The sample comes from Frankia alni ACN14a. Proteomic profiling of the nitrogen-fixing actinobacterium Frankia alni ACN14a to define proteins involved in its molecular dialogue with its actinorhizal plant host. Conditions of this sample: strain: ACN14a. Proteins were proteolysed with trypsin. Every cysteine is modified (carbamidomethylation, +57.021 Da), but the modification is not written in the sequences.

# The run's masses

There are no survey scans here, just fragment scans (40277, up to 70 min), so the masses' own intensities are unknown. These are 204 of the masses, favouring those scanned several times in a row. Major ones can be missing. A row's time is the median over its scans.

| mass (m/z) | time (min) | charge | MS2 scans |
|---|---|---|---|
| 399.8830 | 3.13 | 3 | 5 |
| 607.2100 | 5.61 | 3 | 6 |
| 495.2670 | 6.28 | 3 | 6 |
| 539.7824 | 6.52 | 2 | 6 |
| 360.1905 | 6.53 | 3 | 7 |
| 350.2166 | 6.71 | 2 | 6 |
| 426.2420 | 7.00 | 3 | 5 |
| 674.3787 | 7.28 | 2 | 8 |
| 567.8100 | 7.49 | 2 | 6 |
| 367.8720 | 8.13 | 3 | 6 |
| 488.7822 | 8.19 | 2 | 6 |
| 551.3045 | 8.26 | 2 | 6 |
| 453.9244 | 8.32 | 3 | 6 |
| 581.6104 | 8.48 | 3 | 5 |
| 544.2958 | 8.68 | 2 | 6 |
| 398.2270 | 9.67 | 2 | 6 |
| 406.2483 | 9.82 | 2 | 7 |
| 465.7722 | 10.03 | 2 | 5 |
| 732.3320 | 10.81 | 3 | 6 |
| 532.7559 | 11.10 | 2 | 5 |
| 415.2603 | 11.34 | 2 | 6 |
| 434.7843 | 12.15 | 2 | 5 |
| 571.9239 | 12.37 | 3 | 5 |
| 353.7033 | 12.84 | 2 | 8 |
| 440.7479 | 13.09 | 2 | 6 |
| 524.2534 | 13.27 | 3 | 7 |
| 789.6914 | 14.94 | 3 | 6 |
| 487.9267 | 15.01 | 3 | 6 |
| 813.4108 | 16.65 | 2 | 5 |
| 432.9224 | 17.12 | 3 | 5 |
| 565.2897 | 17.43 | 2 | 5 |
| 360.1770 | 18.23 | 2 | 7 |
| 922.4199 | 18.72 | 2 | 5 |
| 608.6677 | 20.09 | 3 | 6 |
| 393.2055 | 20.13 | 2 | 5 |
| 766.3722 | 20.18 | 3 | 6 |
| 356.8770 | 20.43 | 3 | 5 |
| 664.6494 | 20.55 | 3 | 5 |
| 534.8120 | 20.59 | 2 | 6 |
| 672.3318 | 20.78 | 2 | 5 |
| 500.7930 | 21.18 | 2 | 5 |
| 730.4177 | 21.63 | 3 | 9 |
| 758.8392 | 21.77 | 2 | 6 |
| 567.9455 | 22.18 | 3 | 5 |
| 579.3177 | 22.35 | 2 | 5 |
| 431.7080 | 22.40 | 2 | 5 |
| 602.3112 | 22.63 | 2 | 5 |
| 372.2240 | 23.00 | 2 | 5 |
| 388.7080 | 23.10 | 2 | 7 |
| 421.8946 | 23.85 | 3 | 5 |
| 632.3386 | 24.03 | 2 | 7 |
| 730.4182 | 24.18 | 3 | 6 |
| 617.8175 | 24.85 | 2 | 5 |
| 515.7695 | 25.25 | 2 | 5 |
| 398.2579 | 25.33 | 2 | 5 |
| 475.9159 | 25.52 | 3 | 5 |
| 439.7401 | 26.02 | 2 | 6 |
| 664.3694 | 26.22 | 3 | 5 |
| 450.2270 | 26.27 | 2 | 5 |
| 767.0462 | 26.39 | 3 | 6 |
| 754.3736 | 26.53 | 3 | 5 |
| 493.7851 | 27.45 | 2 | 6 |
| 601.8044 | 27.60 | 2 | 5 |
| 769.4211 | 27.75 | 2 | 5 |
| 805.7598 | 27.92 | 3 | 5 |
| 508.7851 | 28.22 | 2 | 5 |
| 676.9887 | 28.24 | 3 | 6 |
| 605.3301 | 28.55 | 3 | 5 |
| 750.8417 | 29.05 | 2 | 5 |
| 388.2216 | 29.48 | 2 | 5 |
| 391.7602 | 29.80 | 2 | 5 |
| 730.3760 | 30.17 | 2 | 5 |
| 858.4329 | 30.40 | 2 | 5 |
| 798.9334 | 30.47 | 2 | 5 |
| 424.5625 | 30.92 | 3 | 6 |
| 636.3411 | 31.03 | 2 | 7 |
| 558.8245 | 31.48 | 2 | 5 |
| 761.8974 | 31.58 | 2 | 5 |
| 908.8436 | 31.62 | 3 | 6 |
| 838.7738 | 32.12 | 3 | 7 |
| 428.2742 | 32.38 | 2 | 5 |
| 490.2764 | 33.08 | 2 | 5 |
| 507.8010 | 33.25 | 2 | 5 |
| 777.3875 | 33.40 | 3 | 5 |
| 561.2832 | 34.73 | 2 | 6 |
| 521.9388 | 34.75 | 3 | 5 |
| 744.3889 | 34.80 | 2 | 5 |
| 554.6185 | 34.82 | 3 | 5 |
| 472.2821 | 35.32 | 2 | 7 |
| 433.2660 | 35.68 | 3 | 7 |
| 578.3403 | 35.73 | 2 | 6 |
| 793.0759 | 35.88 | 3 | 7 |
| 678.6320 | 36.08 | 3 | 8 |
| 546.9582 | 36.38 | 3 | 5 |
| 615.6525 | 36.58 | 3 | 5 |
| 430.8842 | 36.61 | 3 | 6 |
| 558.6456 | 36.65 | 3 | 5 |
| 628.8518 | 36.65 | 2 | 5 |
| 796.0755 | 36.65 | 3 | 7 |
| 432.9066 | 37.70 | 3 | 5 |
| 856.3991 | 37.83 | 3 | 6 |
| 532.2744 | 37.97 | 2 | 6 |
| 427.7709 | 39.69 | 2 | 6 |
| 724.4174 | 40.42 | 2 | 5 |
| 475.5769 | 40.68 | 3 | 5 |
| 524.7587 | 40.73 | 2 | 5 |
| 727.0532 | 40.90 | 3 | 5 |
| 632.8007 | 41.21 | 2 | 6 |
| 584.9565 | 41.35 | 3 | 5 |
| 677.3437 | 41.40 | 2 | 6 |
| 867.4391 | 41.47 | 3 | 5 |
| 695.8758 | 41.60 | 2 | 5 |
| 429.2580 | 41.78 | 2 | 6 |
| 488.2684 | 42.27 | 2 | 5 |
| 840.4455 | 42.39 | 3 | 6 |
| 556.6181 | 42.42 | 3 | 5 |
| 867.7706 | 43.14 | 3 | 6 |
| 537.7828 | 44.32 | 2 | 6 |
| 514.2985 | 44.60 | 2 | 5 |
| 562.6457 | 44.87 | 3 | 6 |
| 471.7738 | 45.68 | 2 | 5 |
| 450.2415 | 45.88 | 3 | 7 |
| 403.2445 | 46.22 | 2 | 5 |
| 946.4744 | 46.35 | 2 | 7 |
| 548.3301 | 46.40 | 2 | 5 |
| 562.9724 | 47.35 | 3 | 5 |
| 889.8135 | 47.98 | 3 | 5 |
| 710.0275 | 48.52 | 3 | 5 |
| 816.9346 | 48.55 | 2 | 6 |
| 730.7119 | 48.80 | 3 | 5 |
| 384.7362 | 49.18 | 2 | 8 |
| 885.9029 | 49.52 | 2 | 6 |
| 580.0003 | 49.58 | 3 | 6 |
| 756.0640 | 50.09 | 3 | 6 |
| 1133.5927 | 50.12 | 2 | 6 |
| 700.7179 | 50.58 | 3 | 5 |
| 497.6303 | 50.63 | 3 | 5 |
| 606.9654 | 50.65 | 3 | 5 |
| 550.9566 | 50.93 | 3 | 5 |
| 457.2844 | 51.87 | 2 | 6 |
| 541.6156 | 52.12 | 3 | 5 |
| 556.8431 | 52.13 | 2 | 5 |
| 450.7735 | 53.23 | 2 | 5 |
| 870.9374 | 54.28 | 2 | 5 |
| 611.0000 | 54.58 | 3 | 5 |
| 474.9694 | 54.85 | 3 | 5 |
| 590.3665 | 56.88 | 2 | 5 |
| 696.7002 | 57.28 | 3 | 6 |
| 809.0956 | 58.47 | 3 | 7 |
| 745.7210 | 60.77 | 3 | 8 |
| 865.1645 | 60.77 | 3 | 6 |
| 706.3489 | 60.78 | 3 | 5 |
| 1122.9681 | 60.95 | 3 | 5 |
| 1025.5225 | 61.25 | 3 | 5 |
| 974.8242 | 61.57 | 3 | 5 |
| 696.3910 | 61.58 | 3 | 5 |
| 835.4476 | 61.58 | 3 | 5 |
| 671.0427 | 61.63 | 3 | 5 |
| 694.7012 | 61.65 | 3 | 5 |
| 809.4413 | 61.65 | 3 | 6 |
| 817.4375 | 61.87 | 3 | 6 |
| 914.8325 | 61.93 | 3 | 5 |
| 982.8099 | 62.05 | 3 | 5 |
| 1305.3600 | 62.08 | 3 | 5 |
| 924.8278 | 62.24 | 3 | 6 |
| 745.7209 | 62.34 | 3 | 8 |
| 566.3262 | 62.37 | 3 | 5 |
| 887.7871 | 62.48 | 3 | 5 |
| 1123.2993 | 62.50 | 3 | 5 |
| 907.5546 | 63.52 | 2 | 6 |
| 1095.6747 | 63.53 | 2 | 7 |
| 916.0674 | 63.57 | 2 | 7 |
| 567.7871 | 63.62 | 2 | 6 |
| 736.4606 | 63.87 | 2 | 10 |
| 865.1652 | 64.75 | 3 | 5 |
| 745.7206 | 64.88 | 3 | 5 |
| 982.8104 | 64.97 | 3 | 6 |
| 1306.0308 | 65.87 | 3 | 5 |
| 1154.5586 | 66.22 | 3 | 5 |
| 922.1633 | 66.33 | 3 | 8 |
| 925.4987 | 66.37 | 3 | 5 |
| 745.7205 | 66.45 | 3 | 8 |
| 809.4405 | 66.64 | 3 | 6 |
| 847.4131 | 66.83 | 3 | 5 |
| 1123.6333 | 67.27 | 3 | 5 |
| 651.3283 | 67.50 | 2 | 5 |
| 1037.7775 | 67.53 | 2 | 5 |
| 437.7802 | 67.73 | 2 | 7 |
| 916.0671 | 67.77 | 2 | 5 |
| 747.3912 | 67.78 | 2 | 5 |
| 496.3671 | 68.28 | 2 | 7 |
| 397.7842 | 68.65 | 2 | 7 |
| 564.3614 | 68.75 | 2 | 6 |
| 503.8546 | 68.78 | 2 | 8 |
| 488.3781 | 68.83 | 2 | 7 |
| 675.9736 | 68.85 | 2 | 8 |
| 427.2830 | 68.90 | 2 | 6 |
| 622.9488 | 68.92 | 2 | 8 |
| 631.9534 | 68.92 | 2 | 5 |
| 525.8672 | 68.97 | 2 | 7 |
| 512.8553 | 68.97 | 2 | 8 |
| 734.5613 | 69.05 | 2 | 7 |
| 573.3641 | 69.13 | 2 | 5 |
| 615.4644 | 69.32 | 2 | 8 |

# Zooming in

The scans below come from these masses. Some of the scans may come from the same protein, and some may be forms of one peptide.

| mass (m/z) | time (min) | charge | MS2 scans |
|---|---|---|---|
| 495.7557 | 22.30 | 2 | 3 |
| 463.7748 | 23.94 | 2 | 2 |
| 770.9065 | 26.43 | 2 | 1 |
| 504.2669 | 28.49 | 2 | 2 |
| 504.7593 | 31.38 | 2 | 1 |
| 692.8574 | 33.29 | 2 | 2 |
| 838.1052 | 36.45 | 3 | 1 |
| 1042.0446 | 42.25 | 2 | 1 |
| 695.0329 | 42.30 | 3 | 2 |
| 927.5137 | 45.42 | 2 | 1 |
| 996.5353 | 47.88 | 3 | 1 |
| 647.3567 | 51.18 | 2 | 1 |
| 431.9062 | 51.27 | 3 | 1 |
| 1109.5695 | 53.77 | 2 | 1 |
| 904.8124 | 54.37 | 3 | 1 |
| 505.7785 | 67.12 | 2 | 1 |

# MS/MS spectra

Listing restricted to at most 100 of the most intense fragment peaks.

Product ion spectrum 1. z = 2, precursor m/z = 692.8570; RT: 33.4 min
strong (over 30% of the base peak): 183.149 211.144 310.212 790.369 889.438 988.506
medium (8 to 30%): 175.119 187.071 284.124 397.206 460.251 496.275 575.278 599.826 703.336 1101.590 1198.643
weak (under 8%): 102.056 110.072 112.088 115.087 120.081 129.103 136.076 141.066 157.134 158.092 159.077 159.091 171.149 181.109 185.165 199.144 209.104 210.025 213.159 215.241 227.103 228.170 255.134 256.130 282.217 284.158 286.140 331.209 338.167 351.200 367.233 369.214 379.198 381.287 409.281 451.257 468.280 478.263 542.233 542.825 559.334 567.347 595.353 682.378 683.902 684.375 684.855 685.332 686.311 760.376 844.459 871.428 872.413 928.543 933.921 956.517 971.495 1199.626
Annotated peaks: 175.119 = y1 +R; 331.209 = y3 +GV; 460.251 = y4 +E; 575.278 = y5 +D; 703.336 = y6 +Q; 790.369 = y7 +S; 889.438 = y8 +V; 988.506 = y9 +V; 1101.590 = y10 +L; 1198.643 = y11 +P; 599.826 = y11++; 187.071 = b2 +GE; 284.124 = b3 +P; 397.206 = b4 +L; 496.275 = b5 +V; 682.378 = b7 +VS; 158.092 = y1-NH3; 685.332 = y6-H2O; 686.311 = y6-NH3; 871.428 = y8-H2O; 872.413 = y8-NH3; 379.198 = b4-H2O; 478.263 = b5-H2O; 159.077 = a2; 256.130 = a3; 369.214 = a4; 468.280 = a5; 171.149 = VV-CO internal; 183.149 = PL-CO internal; 185.165 = LV-CO internal; 199.144 = VV internal; 211.144 = PL internal; 213.159 = LV internal; 227.103 = EP internal; 286.140 = EGV internal; 310.212 = PLV internal; 409.281 = PLVV internal; 102.056 = E immonium; 112.088 = R-NH3 immonium
Hits:
- GEPLVVSQDEGVR [99%]

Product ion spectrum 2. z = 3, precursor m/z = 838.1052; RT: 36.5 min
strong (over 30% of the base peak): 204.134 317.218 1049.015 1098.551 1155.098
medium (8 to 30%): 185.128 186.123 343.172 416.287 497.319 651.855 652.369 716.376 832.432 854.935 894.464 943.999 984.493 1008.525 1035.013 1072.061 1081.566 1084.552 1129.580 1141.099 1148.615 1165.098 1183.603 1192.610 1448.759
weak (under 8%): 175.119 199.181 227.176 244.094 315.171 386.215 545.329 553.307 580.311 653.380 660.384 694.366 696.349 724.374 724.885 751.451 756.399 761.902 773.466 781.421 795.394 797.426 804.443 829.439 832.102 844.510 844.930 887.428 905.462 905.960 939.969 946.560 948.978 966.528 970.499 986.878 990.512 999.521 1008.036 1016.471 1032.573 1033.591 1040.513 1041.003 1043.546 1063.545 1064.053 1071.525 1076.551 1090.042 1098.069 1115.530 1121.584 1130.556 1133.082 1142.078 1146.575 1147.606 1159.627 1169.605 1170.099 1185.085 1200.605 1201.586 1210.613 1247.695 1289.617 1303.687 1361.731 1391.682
Annotated peaks: 204.134 = y2 +GK; 317.218 = y3 +L; 416.287 = y4 +V; 545.329 = y5 +E; 804.443 = y8 +TSA; 990.512 = y10 +AD; 651.855 = y13++ +GVR; 716.376 = y14++ +E; 343.172 = b3 +RGE; 553.307 = b5 +PL; 751.451 = b7 +VV; 966.528 = b9 +SQ; 1081.566 = b10 +D; 1210.613 = b11 +E; 761.902 = b14++ +GVR; 797.426 = b15++ +A; 854.935 = b16++ +D; 905.462 = b17++ +T; 948.978 = b18++ +S; 984.493 = b19++ +A; 1049.015 = b20++ +E; 1098.551 = b21++ +V; 1155.098 = b22++ +L; 1183.603 = b23++ +G; 186.123 = y2-H2O; 1129.580 = y11-NH3; 1141.099 = y22-H2O++; 1169.605 = y23-H2O++; 1170.099 = y23-NH3++; 1063.545 = b10-H2O; 1192.610 = b11-H2O; 939.969 = b18-H2O++; 1040.513 = b20-NH3++; 1090.042 = b21-NH3++; 1146.575 = b22-NH3++; 832.102 = prec-H2O+++; 832.432 = prec-NH3+++; 244.094 = QD internal; 905.960 = b17++ isotope
Hits:
- RGEPLVVSQDEGVRADTSAEVLGK [99%]

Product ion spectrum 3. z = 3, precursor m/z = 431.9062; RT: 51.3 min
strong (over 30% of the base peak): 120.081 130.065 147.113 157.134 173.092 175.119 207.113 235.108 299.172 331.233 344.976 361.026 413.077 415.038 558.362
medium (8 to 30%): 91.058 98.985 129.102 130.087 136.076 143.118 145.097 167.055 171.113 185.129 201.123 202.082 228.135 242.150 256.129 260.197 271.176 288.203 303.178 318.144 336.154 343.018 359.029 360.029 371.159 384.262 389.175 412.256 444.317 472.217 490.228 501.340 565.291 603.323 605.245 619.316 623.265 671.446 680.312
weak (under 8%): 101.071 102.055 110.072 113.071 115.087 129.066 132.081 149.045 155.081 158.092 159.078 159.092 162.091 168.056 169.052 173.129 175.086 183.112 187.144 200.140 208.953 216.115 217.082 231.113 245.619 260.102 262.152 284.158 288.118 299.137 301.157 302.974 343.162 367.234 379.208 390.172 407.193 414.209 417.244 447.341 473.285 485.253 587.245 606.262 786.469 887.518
Annotated peaks: 147.113 = y1 +K; 260.197 = y2 +I; 331.233 = y3 +A; 444.317 = y4 +I; 501.340 = y5 +G; 558.362 = y6 +G; 671.446 = y7 +L; 786.469 = y8 +D; 887.518 = y9 +T; 235.108 = b2 +SF; 336.154 = b3 +T; 407.193 = b4 +A; 623.265 = b6 +TD; 129.102 = y1-H2O; 130.087 = y1-NH3; 318.144 = b3-H2O; 490.228 = b5-H2O; 207.113 = a2; 228.135 = LGG internal; 242.150 = GIA internal; 288.118 = ATD internal; 299.172 = GGIA internal; 343.162 = DLGG internal; 120.081 = F immonium
Hits:
- SFTATDLGGIAIK [99%]

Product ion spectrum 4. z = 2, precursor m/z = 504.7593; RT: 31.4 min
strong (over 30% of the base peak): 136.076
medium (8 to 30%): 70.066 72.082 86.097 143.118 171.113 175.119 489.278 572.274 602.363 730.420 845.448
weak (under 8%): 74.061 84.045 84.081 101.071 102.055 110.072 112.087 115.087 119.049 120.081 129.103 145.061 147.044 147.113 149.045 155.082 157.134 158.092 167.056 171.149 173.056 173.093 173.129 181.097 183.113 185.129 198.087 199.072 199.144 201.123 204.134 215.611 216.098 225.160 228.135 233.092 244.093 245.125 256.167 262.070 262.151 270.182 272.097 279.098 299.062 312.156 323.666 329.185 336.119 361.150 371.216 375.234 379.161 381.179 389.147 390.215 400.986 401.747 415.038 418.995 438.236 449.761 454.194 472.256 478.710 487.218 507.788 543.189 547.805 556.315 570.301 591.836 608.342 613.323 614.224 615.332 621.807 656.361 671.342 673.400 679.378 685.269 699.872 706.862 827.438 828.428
Annotated peaks: 175.119 = y1 +R; 262.151 = y2 +S; 375.234 = y3 +I; 489.278 = y4 +N; 602.363 = y5 +L; 673.400 = y6 +A; 730.420 = y7 +G; 845.448 = y8 +N(+0.98); 279.098 = b2 +YN(+0.98); 336.119 = b3 +G; 158.092 = y1-NH3; 245.125 = y2-NH3; 472.256 = y4-NH3; 827.438 = y8-H2O; 828.428 = y8-NH3; 262.070 = b2-NH3; 389.147 = b4-H2O; 145.061 = N(+0.98)G-CO internal; 157.134 = AL-CO internal; 173.056 = N(+0.98)G internal; 173.129 = IS-CO internal; 183.113 = IS-H2O internal; 185.129 = AL internal; 201.123 = IS internal; 228.135 = LN internal; 244.093 = N(+0.98)GA internal; 86.097 = L/I immonium; 112.087 = R-NH3 immonium; 136.076 = Y immonium
Hits:
- YN(+0.98)GALNISR [99%]

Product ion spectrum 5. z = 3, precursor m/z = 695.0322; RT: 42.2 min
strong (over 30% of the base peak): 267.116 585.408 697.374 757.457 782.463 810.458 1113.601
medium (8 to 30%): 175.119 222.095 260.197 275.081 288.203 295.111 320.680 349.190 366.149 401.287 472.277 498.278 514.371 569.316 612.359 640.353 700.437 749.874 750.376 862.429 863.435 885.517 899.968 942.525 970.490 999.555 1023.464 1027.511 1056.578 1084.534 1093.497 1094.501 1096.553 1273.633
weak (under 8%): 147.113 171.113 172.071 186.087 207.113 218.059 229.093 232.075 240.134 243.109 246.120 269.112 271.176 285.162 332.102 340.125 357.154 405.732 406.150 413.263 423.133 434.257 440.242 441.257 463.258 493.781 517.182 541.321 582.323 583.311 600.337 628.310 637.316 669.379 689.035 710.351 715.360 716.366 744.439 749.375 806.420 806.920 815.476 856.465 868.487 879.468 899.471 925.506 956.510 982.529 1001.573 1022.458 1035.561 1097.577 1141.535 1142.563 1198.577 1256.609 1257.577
Annotated peaks: 175.119 = y1 +R; 288.203 = y2 +L; 401.287 = y3 +I; 514.371 = y4 +L; 585.408 = y5 +A; 700.437 = y6 +D; 757.457 = y7 +G; 885.517 = y8 +Q; 999.555 = y10 +GG; 1056.578 = y11 +G; 1113.601 = y12 +G; 1273.633 = y13 +C; 637.316 = y13++; 441.257 = b5; 498.278 = b6 +G; 569.316 = b7 +A; 285.162 = b7++; 640.353 = b8 +A; 320.680 = b8++; 697.374 = b9 +G; 349.190 = b9++; 810.458 = b10 +L; 405.732 = b10++; 970.490 = b11 +C; 1027.511 = b12 +G; 1084.534 = b13 +G; 1198.577 = b15 +GG; 271.176 = y2-NH3; 868.487 = y8-NH3; 434.257 = y8-H2O++; 925.506 = y9-NH3; 463.258 = y9-NH3++; 982.529 = y10-NH3; 1256.609 = y13-NH3; 628.310 = y13-H2O++; 749.375 = y16-NH3++; 413.263 = a5; 541.321 = a7; 612.359 = a8; 669.379 = a9; 782.463 = a10; 689.035 = prec-H2O+++; 171.113 = GI internal; 172.071 = GGG internal; 186.087 = GQ internal; 218.059 = CG internal; 229.093 = GGGG internal; 243.109 = GGQ internal; 275.081 = CGG internal; 332.102 = CGGG internal
Hits:
- RGGGIGAAGLCGGGGQGDALILR [99%]
Probably co-isolated: MYACFDQPDLK, 2+, precursor 694.30. Ions: 147.113 = y1; 260.197 = y2; 295.111 = b2; 366.149 = b3; 472.277 = y4; 600.337 = y5; 715.360 = y6; 862.429 = y7; 1022.458 = y8; 1093.497 = y9

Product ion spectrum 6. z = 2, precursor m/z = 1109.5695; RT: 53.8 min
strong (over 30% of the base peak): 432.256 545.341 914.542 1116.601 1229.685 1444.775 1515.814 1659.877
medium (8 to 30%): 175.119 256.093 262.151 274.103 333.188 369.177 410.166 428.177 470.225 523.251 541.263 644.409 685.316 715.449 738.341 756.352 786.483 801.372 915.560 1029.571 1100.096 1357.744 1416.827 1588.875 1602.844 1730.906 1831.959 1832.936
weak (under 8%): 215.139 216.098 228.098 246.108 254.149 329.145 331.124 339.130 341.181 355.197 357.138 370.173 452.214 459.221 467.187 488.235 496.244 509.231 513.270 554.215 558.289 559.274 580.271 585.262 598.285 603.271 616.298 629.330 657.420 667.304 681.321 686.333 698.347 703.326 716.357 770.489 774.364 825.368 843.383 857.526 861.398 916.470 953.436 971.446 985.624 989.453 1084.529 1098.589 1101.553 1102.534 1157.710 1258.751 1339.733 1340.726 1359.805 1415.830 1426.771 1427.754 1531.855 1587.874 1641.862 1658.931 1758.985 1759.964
Annotated peaks: 175.119 = y1 +R; 262.151 = y2 +S; 333.188 = y3 +A; 432.256 = y4 +V; 545.341 = y5 +I; 644.409 = y6 +V; 715.449 = y7 +A; 786.483 = y8 +A; 857.526 = y9 +A; 914.542 = y10 +G; 1029.571 = y11 +D; 1116.601 = y12 +S; 1229.685 = y13 +I; 1357.744 = y14 +Q; 1444.775 = y15 +S; 1515.814 = y16 +A; 1602.844 = y17 +S; 1659.877 = y18 +G; 1730.906 = y19 +A; 1831.959 = y20 +T; 274.103 = b3 +DGT; 488.235 = b5 +IT; 559.274 = b6 +A; 616.298 = b7 +G; 703.326 = b8 +S; 774.364 = b9 +A; 861.398 = b10 +S; 989.453 = b11 +Q; 1102.534 = b12 +I; 1098.589 = y12-H2O; 1339.733 = y14-H2O; 1340.726 = y14-NH3; 1426.771 = y15-H2O; 1427.754 = y15-NH3; 1641.862 = y18-H2O; 256.093 = b3-H2O; 369.177 = b4-H2O; 470.225 = b5-H2O; 541.263 = b6-H2O; 598.285 = b7-H2O; 685.316 = b8-H2O; 756.352 = b9-H2O; 843.383 = b10-H2O; 971.446 = b11-H2O; 1084.529 = b12-H2O; 246.108 = a3; 215.139 = TI internal; 216.098 = SQ internal; 331.124 = SDGA internal
Hits:
- DGTITAGSASQISDGAAAVIVASR [99%]
Probably co-isolated: KTNDVAGDGTTTATILAQALVR, 2+, precursor 1108.60. Ions: 459.221 = b4; 558.289 = b5; 629.330 = b6; 770.489 = y7; 801.372 = b8; 1415.830 = y14; 1587.874 = y16

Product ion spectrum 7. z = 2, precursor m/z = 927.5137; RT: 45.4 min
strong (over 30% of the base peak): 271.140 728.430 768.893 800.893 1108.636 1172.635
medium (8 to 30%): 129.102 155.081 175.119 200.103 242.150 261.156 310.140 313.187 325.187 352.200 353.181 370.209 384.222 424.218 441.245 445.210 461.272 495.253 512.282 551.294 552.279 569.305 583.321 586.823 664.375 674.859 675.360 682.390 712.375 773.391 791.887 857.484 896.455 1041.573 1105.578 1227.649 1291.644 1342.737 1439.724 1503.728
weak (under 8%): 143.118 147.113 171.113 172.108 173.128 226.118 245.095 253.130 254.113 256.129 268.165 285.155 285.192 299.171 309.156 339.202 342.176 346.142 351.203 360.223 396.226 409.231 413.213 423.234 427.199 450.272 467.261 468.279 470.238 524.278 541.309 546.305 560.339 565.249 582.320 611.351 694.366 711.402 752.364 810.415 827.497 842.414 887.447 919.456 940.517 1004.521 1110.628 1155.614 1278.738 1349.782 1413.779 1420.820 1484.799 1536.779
Annotated peaks: 147.113 = y1 +K; 261.156 = y2 +N; 360.223 = y3 +V; 461.272 = y4 +T; 560.339 = y5 +V; 728.430 = y7 +PA; 827.497 = y8 +V; 1172.635 = y11 +PM(+15.99)T; 586.823 = y11++; 1342.737 = y13 +GI; 1413.779 = y14 +A; 1484.799 = y15 +A; 200.103 = b2 +QA; 271.140 = b3 +A; 370.209 = b4 +V; 441.245 = b5 +A; 512.282 = b6 +A; 569.305 = b7 +G; 682.390 = b8 +I; 129.102 = y1-H2O; 711.402 = y7-NH3; 1108.636 = y11-CH4SO; 1155.614 = y11-NH3; 1278.738 = y13-CH4SO; 1349.782 = y14-CH4SO; 1420.820 = y15-CH4SO; 253.130 = b3-H2O; 254.113 = b3-NH3; 352.200 = b4-H2O; 353.181 = b4-NH3; 423.234 = b5-H2O; 424.218 = b5-NH3; 495.253 = b6-NH3; 551.294 = b7-H2O; 552.279 = b7-NH3; 664.375 = b8-H2O; 172.108 = a2; 541.309 = a7; 242.150 = AAV internal; 268.165 = GIP internal; 299.171 = VAAG internal; 313.187 = AAVA internal; 339.202 = AGIP internal; 346.142 = PM(+15.99)T internal; 445.210 = PM(+15.99)TV internal; 468.279 = PAVTV internal
Hits:
- QAAVAAGIPM(+15.99)TVPAVTVNK [99%]
Probably co-isolated: PGTPPDWTM(+15.99)PTLAGGSVR, 2+, precursor 928.46. Ions: 155.081 = b2; 175.119 = y1; 256.129 = b3; 857.484 = y9; 1004.521 = y10; 1291.644 = y12; 1503.728 = y14

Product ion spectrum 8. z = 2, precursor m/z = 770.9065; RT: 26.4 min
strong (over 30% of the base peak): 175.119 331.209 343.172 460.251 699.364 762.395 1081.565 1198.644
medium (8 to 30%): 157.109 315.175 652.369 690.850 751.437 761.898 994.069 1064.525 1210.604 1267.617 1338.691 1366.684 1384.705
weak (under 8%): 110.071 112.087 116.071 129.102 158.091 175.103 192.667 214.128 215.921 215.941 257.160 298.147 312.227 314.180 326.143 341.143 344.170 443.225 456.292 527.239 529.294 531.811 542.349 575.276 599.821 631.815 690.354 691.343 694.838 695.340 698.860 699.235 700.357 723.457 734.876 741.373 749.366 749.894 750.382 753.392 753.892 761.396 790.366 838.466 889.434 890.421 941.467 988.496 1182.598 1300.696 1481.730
Against scan 1, this peptide measures about 156.10 Da heavier. Shared peaks include scan 1's y3, y4, y5, y7, y8, y9, y11 and y11++. Moved by the same mass: that scan's b2 to 343.172 (b3 here), b5 to 652.369 (b6 here), b7 to 838.466 (b8 here).
Annotated peaks: 175.119 = y1 +R; 331.209 = y3 +GV; 460.251 = y4 +E; 575.276 = y5 +D; 790.366 = y7 +SQ; 889.434 = y8 +V; 988.496 = y9 +V; 1198.644 = y11 +PL; 599.821 = y11++; 1384.705 = y13 +GE; 214.128 = b2 +RG; 343.172 = b3 +E; 652.369 = b6 +PLV; 751.437 = b7 +V; 838.466 = b8 +S; 1081.565 = b10 +QD; 1210.604 = b11 +E; 1267.617 = b12 +G; 1366.684 = b13 +V; 157.109 = y1-H2O; 158.091 = y1-NH3; 257.160 = y2-NH3; 314.180 = y3-NH3; 443.225 = y4-NH3; 326.143 = b3-NH3; 1064.525 = b10-NH3; 315.175 = a3; 1338.691 = a13; 761.898 = prec-H2O++; 762.395 = prec-NH3++; 312.227 = LVV internal; 112.087 = R-NH3 immonium
Hits:
- RGEPLVVSQDEGVR [99%]

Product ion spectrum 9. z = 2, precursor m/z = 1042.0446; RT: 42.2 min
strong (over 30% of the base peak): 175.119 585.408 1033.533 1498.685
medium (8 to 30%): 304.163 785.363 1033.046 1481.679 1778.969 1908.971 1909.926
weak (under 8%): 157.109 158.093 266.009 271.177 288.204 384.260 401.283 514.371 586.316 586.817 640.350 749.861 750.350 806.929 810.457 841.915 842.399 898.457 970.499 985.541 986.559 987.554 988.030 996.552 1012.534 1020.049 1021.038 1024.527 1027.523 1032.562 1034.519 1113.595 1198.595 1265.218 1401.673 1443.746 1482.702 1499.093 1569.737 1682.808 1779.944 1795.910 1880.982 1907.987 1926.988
Same neutral mass as scan 5, in a different charge state and at about the same time. Recurring here: that scan's b12, b15, y1, y2, y3, y4, y5 and y12.
Annotated peaks: 175.119 = y1 +R; 288.204 = y2 +L; 401.283 = y3 +I; 514.371 = y4 +L; 585.408 = y5 +A; 1113.595 = y12; 1443.746 = y15 +GLC; 1926.988 = y22; 640.350 = b8; 810.457 = b10 +GL; 970.499 = b11 +C; 1027.523 = b12 +G; 1198.595 = b15 +GGG; 1498.685 = b18 +QGD; 1569.737 = b19 +A; 785.363 = b19++; 1682.808 = b20 +L; 841.915 = b20++; 1795.910 = b21 +I; 898.457 = b21++; 1908.971 = b22 +L; 157.109 = y1-H2O; 158.093 = y1-NH3; 271.177 = y2-NH3; 384.260 = y3-NH3; 1909.926 = y22-NH3; 1481.679 = b18-NH3; 1880.982 = a22; 1033.046 = prec-H2O++; 1033.533 = prec-NH3++
Hits:
- RGGGIGAAGLCGGGGQGDALILR [99%]

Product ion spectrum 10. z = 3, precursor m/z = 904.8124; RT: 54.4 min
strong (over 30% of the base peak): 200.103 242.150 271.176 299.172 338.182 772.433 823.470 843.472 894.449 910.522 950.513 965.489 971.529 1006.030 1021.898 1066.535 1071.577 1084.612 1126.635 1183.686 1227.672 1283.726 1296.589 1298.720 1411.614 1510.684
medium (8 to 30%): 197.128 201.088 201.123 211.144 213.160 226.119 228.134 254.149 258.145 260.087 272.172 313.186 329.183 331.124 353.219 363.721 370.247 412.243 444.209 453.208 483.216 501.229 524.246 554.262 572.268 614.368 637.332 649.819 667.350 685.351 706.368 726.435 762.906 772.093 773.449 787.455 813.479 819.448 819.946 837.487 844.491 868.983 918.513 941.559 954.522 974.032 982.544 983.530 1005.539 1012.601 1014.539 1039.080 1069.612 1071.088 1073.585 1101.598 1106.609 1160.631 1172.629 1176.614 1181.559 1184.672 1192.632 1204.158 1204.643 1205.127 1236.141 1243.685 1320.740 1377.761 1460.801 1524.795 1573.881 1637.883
Annotated peaks: 614.368 = y6; 772.433 = y8 +GT; 843.472 = y9 +A; 971.529 = y10 +Q; 1084.612 = y11 +I; 1183.686 = y12 +V; 1320.740 = y13 +H; 1377.761 = y14 +G; 1524.795 = y15 +M(+15.99); 762.906 = y15++; 1637.883 = y16 +I; 819.448 = y16++; 868.983 = y17++ +V; 950.513 = y18++ +Y; 1014.539 = y19++ +Q; 1071.088 = y20++ +I; 1106.609 = y21++ +A; 1192.632 = y23++ +GD; 1236.141 = y24++ +S; 242.150 = b3 +AGL; 329.183 = b4 +S; 501.229 = b6 +GD; 572.268 = b7 +A; 685.351 = b8 +I; 299.172 = y6-NH3++; 1460.801 = y15-CH4SO; 1573.881 = y16-CH4SO; 918.513 = y18-CH4SO++; 982.544 = y19-CH4SO++; 1005.539 = y19-H2O++; 1006.030 = y19-NH3++; 1039.080 = y20-CH4SO++; 1160.631 = y23-CH4SO++; 483.216 = b6-H2O; 554.262 = b7-H2O; 667.350 = b8-H2O; 258.145 = GLS internal; 260.087 = SGD internal; 313.186 = AIQ internal; 331.124 = SGDA internal; 819.946 = y16++ isotope
Hits:
- AGLSGDAIQYVIM(+15.99)GHVIQAGTGPITAR [99%]

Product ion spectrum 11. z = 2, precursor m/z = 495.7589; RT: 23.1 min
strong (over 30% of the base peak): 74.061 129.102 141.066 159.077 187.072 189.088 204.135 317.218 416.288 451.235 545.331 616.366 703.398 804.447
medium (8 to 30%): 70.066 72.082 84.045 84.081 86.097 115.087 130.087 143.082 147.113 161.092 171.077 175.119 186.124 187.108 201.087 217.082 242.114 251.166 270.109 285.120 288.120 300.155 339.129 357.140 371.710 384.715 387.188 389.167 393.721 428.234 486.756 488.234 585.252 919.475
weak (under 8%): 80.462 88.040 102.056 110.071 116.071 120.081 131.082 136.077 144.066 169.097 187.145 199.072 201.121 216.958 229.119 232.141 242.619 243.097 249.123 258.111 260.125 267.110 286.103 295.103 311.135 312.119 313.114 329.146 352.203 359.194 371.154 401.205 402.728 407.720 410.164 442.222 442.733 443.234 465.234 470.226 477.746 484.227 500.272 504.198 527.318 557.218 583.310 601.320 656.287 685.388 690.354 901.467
Against scan 2, the neutral mass is about 1521.79 Da lighter. Recurring here: scan 2's y2, y3, y4, y5 and y8.
Annotated peaks: 147.113 = y1 +K; 204.135 = y2 +G; 317.218 = y3 +L; 416.288 = y4 +V; 545.331 = y5 +E; 616.366 = y6 +A; 703.398 = y7 +S; 352.203 = y7++; 804.447 = y8 +T; 402.728 = y8++; 919.475 = y9 +D; 187.072 = b2 +AD; 288.120 = b3 +T; 129.102 = y1-H2O; 130.087 = y1-NH3; 186.124 = y2-H2O; 187.108 = y2-NH3; 527.318 = y5-H2O; 685.388 = y7-H2O; 393.721 = y8-H2O++; 901.467 = y9-H2O; 451.235 = y9-H2O++; 270.109 = b3-H2O; 357.140 = b4-H2O; 557.218 = b6-H2O; 656.287 = b7-H2O; 159.077 = a2; 260.125 = a3; 486.756 = prec-H2O++; 161.092 = TS-CO internal; 171.077 = TS-H2O internal; 189.088 = TS internal; 199.072 = DT-H2O internal; 201.087 = AE internal; 217.082 = DT internal; 229.119 = EV internal; 300.155 = AEV internal; 387.188 = SAEV internal; 389.167 = TSAE internal; 72.082 = V immonium; 74.061 = T immonium; 84.045 = E-H2O immonium; 84.081 = K-NH3 immonium; 86.097 = L/I immonium; 88.040 = D immonium; 102.056 = E immonium
Hits:
- ADTSAEVLGK [99%]

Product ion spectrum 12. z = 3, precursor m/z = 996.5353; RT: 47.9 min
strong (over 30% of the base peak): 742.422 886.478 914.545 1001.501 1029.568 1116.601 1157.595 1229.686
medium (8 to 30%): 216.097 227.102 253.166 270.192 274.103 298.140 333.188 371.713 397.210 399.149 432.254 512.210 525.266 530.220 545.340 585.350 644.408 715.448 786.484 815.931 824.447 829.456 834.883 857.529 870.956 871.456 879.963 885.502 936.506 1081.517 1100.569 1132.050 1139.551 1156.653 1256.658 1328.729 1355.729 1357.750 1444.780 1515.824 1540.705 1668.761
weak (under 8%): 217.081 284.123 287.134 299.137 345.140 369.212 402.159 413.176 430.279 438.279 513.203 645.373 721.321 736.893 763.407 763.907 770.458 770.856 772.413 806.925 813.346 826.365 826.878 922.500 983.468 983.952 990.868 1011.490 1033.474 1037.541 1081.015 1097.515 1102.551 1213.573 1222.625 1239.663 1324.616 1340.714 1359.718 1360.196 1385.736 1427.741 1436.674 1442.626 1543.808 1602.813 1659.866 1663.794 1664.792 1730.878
Compared with scan 6, the neutral mass is about 769.46 Da heavier. Recurring here: that scan's y12, y13, y14, y15, y16, y17, y18 and y19. Shifted by that mass: scan 6's b6 to 1328.729 (b13 here), b7 to 1385.736 (b14 here), b9 to 1543.808 (b16 here).
Annotated peaks: 333.188 = y3 +ASR; 432.254 = y4 +V; 545.340 = y5 +I; 644.408 = y6 +V; 715.448 = y7 +A; 786.484 = y8 +A; 857.529 = y9 +A; 914.545 = y10 +G; 1029.568 = y11 +D; 1116.601 = y12 +S; 1229.686 = y13 +I; 1357.750 = y14 +Q; 1444.780 = y15 +S; 1515.824 = y16 +A; 1602.813 = y17 +S; 1659.866 = y18 +G; 1730.878 = y19 +A; 1359.718 = y29++; 270.192 = b2 +LR; 438.279 = b4 +PA; 585.350 = b5 +F; 770.458 = b7 +GK; 885.502 = b8 +D; 1156.653 = b11 +GTI; 1328.729 = b13 +TA; 1385.736 = b14 +G; 736.893 = b15++ +S; 1543.808 = b16 +A; 772.413 = b16++; 815.931 = b17++ +S; 879.963 = b18++ +Q; 936.506 = b19++ +I; 1037.541 = b21++ +SD; 1340.714 = y14-NH3; 1427.741 = y15-NH3; 1100.569 = y24-H2O++; 253.166 = b2-NH3; 1239.663 = b12-H2O; 763.407 = b16-H2O++; 763.907 = b16-NH3++; 806.925 = b17-H2O++; 870.956 = b18-H2O++; 871.456 = b18-NH3++; 990.868 = prec-NH3+++; 216.097 = SQ internal; 274.103 = DGT internal; 287.134 = ASQ internal
Hits:
- LRPAFGKDGTITAGSASQISDGAAAVIVASR [99%]

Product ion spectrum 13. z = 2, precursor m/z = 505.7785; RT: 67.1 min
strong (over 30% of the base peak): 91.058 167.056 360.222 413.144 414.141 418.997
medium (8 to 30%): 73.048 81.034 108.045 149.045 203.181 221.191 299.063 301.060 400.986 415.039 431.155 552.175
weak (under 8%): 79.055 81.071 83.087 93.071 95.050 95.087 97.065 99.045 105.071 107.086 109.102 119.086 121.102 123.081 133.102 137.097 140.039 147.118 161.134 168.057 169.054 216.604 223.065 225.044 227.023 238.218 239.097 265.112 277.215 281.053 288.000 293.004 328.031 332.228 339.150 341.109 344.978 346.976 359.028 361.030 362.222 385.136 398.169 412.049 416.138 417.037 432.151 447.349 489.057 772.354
Annotated peaks: nothing assigned
Hits: no confident match

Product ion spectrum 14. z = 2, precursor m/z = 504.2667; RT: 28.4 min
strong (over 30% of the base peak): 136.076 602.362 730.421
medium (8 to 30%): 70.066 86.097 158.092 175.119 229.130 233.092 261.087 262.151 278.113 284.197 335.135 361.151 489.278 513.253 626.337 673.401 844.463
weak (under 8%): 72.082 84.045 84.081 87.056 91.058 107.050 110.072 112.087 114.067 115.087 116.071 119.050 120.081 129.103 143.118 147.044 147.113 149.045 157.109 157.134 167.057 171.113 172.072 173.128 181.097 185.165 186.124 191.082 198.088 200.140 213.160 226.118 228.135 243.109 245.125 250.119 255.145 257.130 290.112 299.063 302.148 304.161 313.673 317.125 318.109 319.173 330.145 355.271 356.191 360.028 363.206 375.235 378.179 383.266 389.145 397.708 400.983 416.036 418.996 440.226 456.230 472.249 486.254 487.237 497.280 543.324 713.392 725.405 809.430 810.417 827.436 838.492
Against scan 4, this peptide measures about 0.99 Da lighter. Recurring here: scan 4's y1, y2, y3, y4, y5, y6 and y7. Shifted by that mass: scan 4's b2 to 278.113, b3 to 335.135, y8 to 844.463.
Annotated peaks: 175.119 = y1 +R; 262.151 = y2 +S; 375.235 = y3 +I; 489.278 = y4 +N; 602.362 = y5 +L; 673.401 = y6 +A; 730.421 = y7 +G; 844.463 = y8 +N; 278.113 = b2 +YN; 335.135 = b3 +G; 157.109 = y1-H2O; 158.092 = y1-NH3; 245.125 = y2-NH3; 472.249 = y4-NH3; 713.392 = y7-NH3; 827.436 = y8-NH3; 261.087 = b2-NH3; 317.125 = b3-H2O; 318.109 = b3-NH3; 389.145 = b4-NH3; 250.119 = a2; 172.072 = NG internal; 200.140 = LN-CO internal; 228.135 = LN internal; 243.109 = NGA internal; 356.191 = NGAL internal; 86.097 = L/I immonium; 87.056 = N immonium; 112.087 = R-NH3 immonium; 136.076 = Y immonium
Hits:
- YNGALNISR [99%]

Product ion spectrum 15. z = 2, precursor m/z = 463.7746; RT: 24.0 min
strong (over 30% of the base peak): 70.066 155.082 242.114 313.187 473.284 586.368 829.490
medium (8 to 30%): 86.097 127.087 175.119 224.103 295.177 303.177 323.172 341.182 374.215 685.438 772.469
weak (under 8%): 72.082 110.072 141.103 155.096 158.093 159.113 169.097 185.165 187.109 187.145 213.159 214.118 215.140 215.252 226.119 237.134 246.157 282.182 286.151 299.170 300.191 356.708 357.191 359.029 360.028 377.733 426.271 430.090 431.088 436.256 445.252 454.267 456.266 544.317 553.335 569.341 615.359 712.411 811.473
Annotated peaks: 175.119 = y1 +R; 246.157 = y2 +A; 303.177 = y3 +G; 374.215 = y4 +A; 473.284 = y5 +V; 586.368 = y6 +I; 685.438 = y7 +V; 772.469 = y8 +S; 829.490 = y9 +G; 155.082 = b2 +PG; 242.114 = b3 +S; 341.182 = b4 +V; 454.267 = b5 +I; 553.335 = b6 +V; 158.093 = y1-NH3; 286.151 = y3-NH3; 357.191 = y4-NH3; 569.341 = y6-NH3; 377.733 = y8-H2O++; 811.473 = y9-H2O; 224.103 = b3-H2O; 323.172 = b4-H2O; 436.256 = b5-H2O; 127.087 = a2; 214.118 = a3; 313.187 = a4; 426.271 = a5; 159.113 = SV-CO internal; 169.097 = SV-H2O internal; 185.165 = VI-CO internal; 187.109 = SV internal; 213.159 = VI internal; 282.182 = SVI-H2O internal; 299.170 = VAGA internal; 300.191 = SVI internal; 70.066 = P immonium; 72.082 = V immonium; 86.097 = L/I immonium
Hits:
- PGSVIVAGAR [99%]

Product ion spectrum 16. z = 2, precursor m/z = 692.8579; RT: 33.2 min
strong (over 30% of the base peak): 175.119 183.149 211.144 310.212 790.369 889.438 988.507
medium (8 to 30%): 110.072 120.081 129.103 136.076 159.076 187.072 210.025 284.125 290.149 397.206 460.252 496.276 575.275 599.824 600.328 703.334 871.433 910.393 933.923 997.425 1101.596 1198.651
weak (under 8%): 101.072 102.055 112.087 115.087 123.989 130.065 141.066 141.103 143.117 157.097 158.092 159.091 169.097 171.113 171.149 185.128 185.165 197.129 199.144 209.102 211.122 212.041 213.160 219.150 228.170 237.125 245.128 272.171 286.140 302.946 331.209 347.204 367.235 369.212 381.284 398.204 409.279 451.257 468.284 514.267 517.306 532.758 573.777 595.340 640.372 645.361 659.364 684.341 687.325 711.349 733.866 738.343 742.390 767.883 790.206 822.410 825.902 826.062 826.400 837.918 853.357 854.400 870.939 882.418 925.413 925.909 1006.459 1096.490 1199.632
The same precursor as scan 1 and at about the same time. Recurring here: scan 1's y5, y6, y7, y8, y9, y10, y11 and y11++.
Annotated peaks: 175.119 = y1 +R; 331.209 = y3 +GV; 460.252 = y4 +E; 575.275 = y5 +D; 703.334 = y6 +Q; 790.369 = y7 +S; 889.438 = y8 +V; 988.507 = y9 +V; 1101.596 = y10 +L; 1198.651 = y11 +P; 599.824 = y11++; 187.072 = b2 +GE; 284.125 = b3 +P; 397.206 = b4 +L; 496.276 = b5 +V; 595.340 = b6 +V; 158.092 = y1-NH3; 871.433 = y8-H2O; 159.076 = a2; 369.212 = a4; 468.284 = a5; 684.341 = prec-NH3++; 129.103 = GV-CO internal; 157.097 = GV internal; 171.149 = VV-CO internal; 183.149 = PL-CO internal; 185.165 = LV-CO internal; 199.144 = VV internal; 211.144 = PL internal; 213.160 = LV internal; 286.140 = EGV internal; 310.212 = PLV internal; 409.279 = PLVV internal; 101.072 = Q immonium; 102.055 = E immonium; 112.087 = R-NH3 immonium; 600.328 = y11++ isotope
Hits:
- GEPLVVSQDEGVR [99%]

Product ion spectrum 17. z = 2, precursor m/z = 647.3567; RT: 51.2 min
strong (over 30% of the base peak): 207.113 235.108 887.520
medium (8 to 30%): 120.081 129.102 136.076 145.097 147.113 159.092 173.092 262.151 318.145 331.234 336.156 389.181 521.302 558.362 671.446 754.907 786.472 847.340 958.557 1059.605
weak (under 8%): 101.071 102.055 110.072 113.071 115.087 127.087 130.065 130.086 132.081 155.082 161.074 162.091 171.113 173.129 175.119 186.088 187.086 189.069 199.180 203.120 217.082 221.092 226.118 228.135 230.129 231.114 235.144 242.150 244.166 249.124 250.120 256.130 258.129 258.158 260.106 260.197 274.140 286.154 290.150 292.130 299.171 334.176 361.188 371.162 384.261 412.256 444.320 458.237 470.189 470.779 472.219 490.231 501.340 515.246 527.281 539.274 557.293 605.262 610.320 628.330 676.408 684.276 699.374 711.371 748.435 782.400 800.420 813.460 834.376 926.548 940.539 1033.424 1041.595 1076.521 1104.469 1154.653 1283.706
Same neutral mass as scan 3, in a different charge state and at about the same time. The peaks in common include that scan's y2, y3, y4, y5, y6, y7, y8 and y9.
Annotated peaks: 147.113 = y1 +K; 260.197 = y2 +I; 331.234 = y3 +A; 444.320 = y4 +I; 501.340 = y5 +G; 558.362 = y6 +G; 671.446 = y7 +L; 786.472 = y8 +D; 887.520 = y9 +T; 958.557 = y10 +A; 1059.605 = y11 +T; 235.108 = b2 +SF; 336.156 = b3 +T; 129.102 = y1-H2O; 130.086 = y1-NH3; 940.539 = y10-H2O; 470.779 = y10-H2O++; 1041.595 = y11-H2O; 521.302 = y11-H2O++; 318.145 = b3-H2O; 389.181 = b4-H2O; 490.231 = b5-H2O; 605.262 = b6-H2O; 207.113 = a2; 145.097 = TA-CO internal; 155.082 = TA-H2O internal; 171.113 = LG internal; 173.092 = TA internal; 217.082 = TD internal; 228.135 = LGG internal; 231.114 = FT-H2O internal; 242.150 = GIA internal; 249.124 = FT internal; 256.130 = TAT-H2O internal; 274.140 = TAT internal; 299.171 = GGIA internal; 120.081 = F immonium
Hits:
- SFTATDLGGIAIK [99%]
Probably co-isolated: GMAWYCFDSR, 2+, precursor 646.76. Ions: 175.119 = y1; 189.069 = b2; 260.106 = b3; 262.151 = y2; 684.276 = y5; 847.340 = y6; 1033.424 = y7

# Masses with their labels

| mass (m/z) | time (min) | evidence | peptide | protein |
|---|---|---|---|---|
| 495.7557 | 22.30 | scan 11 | ADTSAEVLGK | atoB |
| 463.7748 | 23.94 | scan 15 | PGSVIVAGAR | atoB |
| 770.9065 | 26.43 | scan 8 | RGEPLVVSQDEGVR | atoB |
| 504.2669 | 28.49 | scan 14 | YNGALNISR | atoB |
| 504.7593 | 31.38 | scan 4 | YN(+0.98)GALNISR | atoB |
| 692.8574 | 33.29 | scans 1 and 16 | GEPLVVSQDEGVR | atoB |
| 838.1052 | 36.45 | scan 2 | RGEPLVVSQDEGVRADTSAEVLGK | atoB |
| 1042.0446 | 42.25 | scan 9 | RGGGIGAAGLCGGGGQGDALILR | atoB |
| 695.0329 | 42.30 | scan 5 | RGGGIGAAGLCGGGGQGDALILR | atoB |
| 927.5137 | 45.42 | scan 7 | QAAVAAGIPM(+15.99)TVPAVTVNK | atoB |
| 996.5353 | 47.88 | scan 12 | LRPAFGKDGTITAGSASQISDGAAAVIVASR | atoB |
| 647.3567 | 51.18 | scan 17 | SFTATDLGGIAIK | atoB |
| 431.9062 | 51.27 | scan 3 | SFTATDLGGIAIK | atoB |
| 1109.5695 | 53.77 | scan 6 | DGTITAGSASQISDGAAAVIVASR | atoB |
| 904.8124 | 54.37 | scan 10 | AGLSGDAIQYVIM(+15.99)GHVIQAGTGPITAR | atoB |
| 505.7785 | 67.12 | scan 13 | unknown | - |

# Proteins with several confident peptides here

- Scans 1, 2, 3, 4, 5, 6, 7, 8, 9, 10, 11, 12, 14, 15, 16 and 17: 12 peptides of Probable acetyl-CoA acetyltransferase (atoB, Q0RDD4). These scans cover residues 2-11, 23-35, 41-86, 164-172, 208-262 and 369-391 of its 395 residues.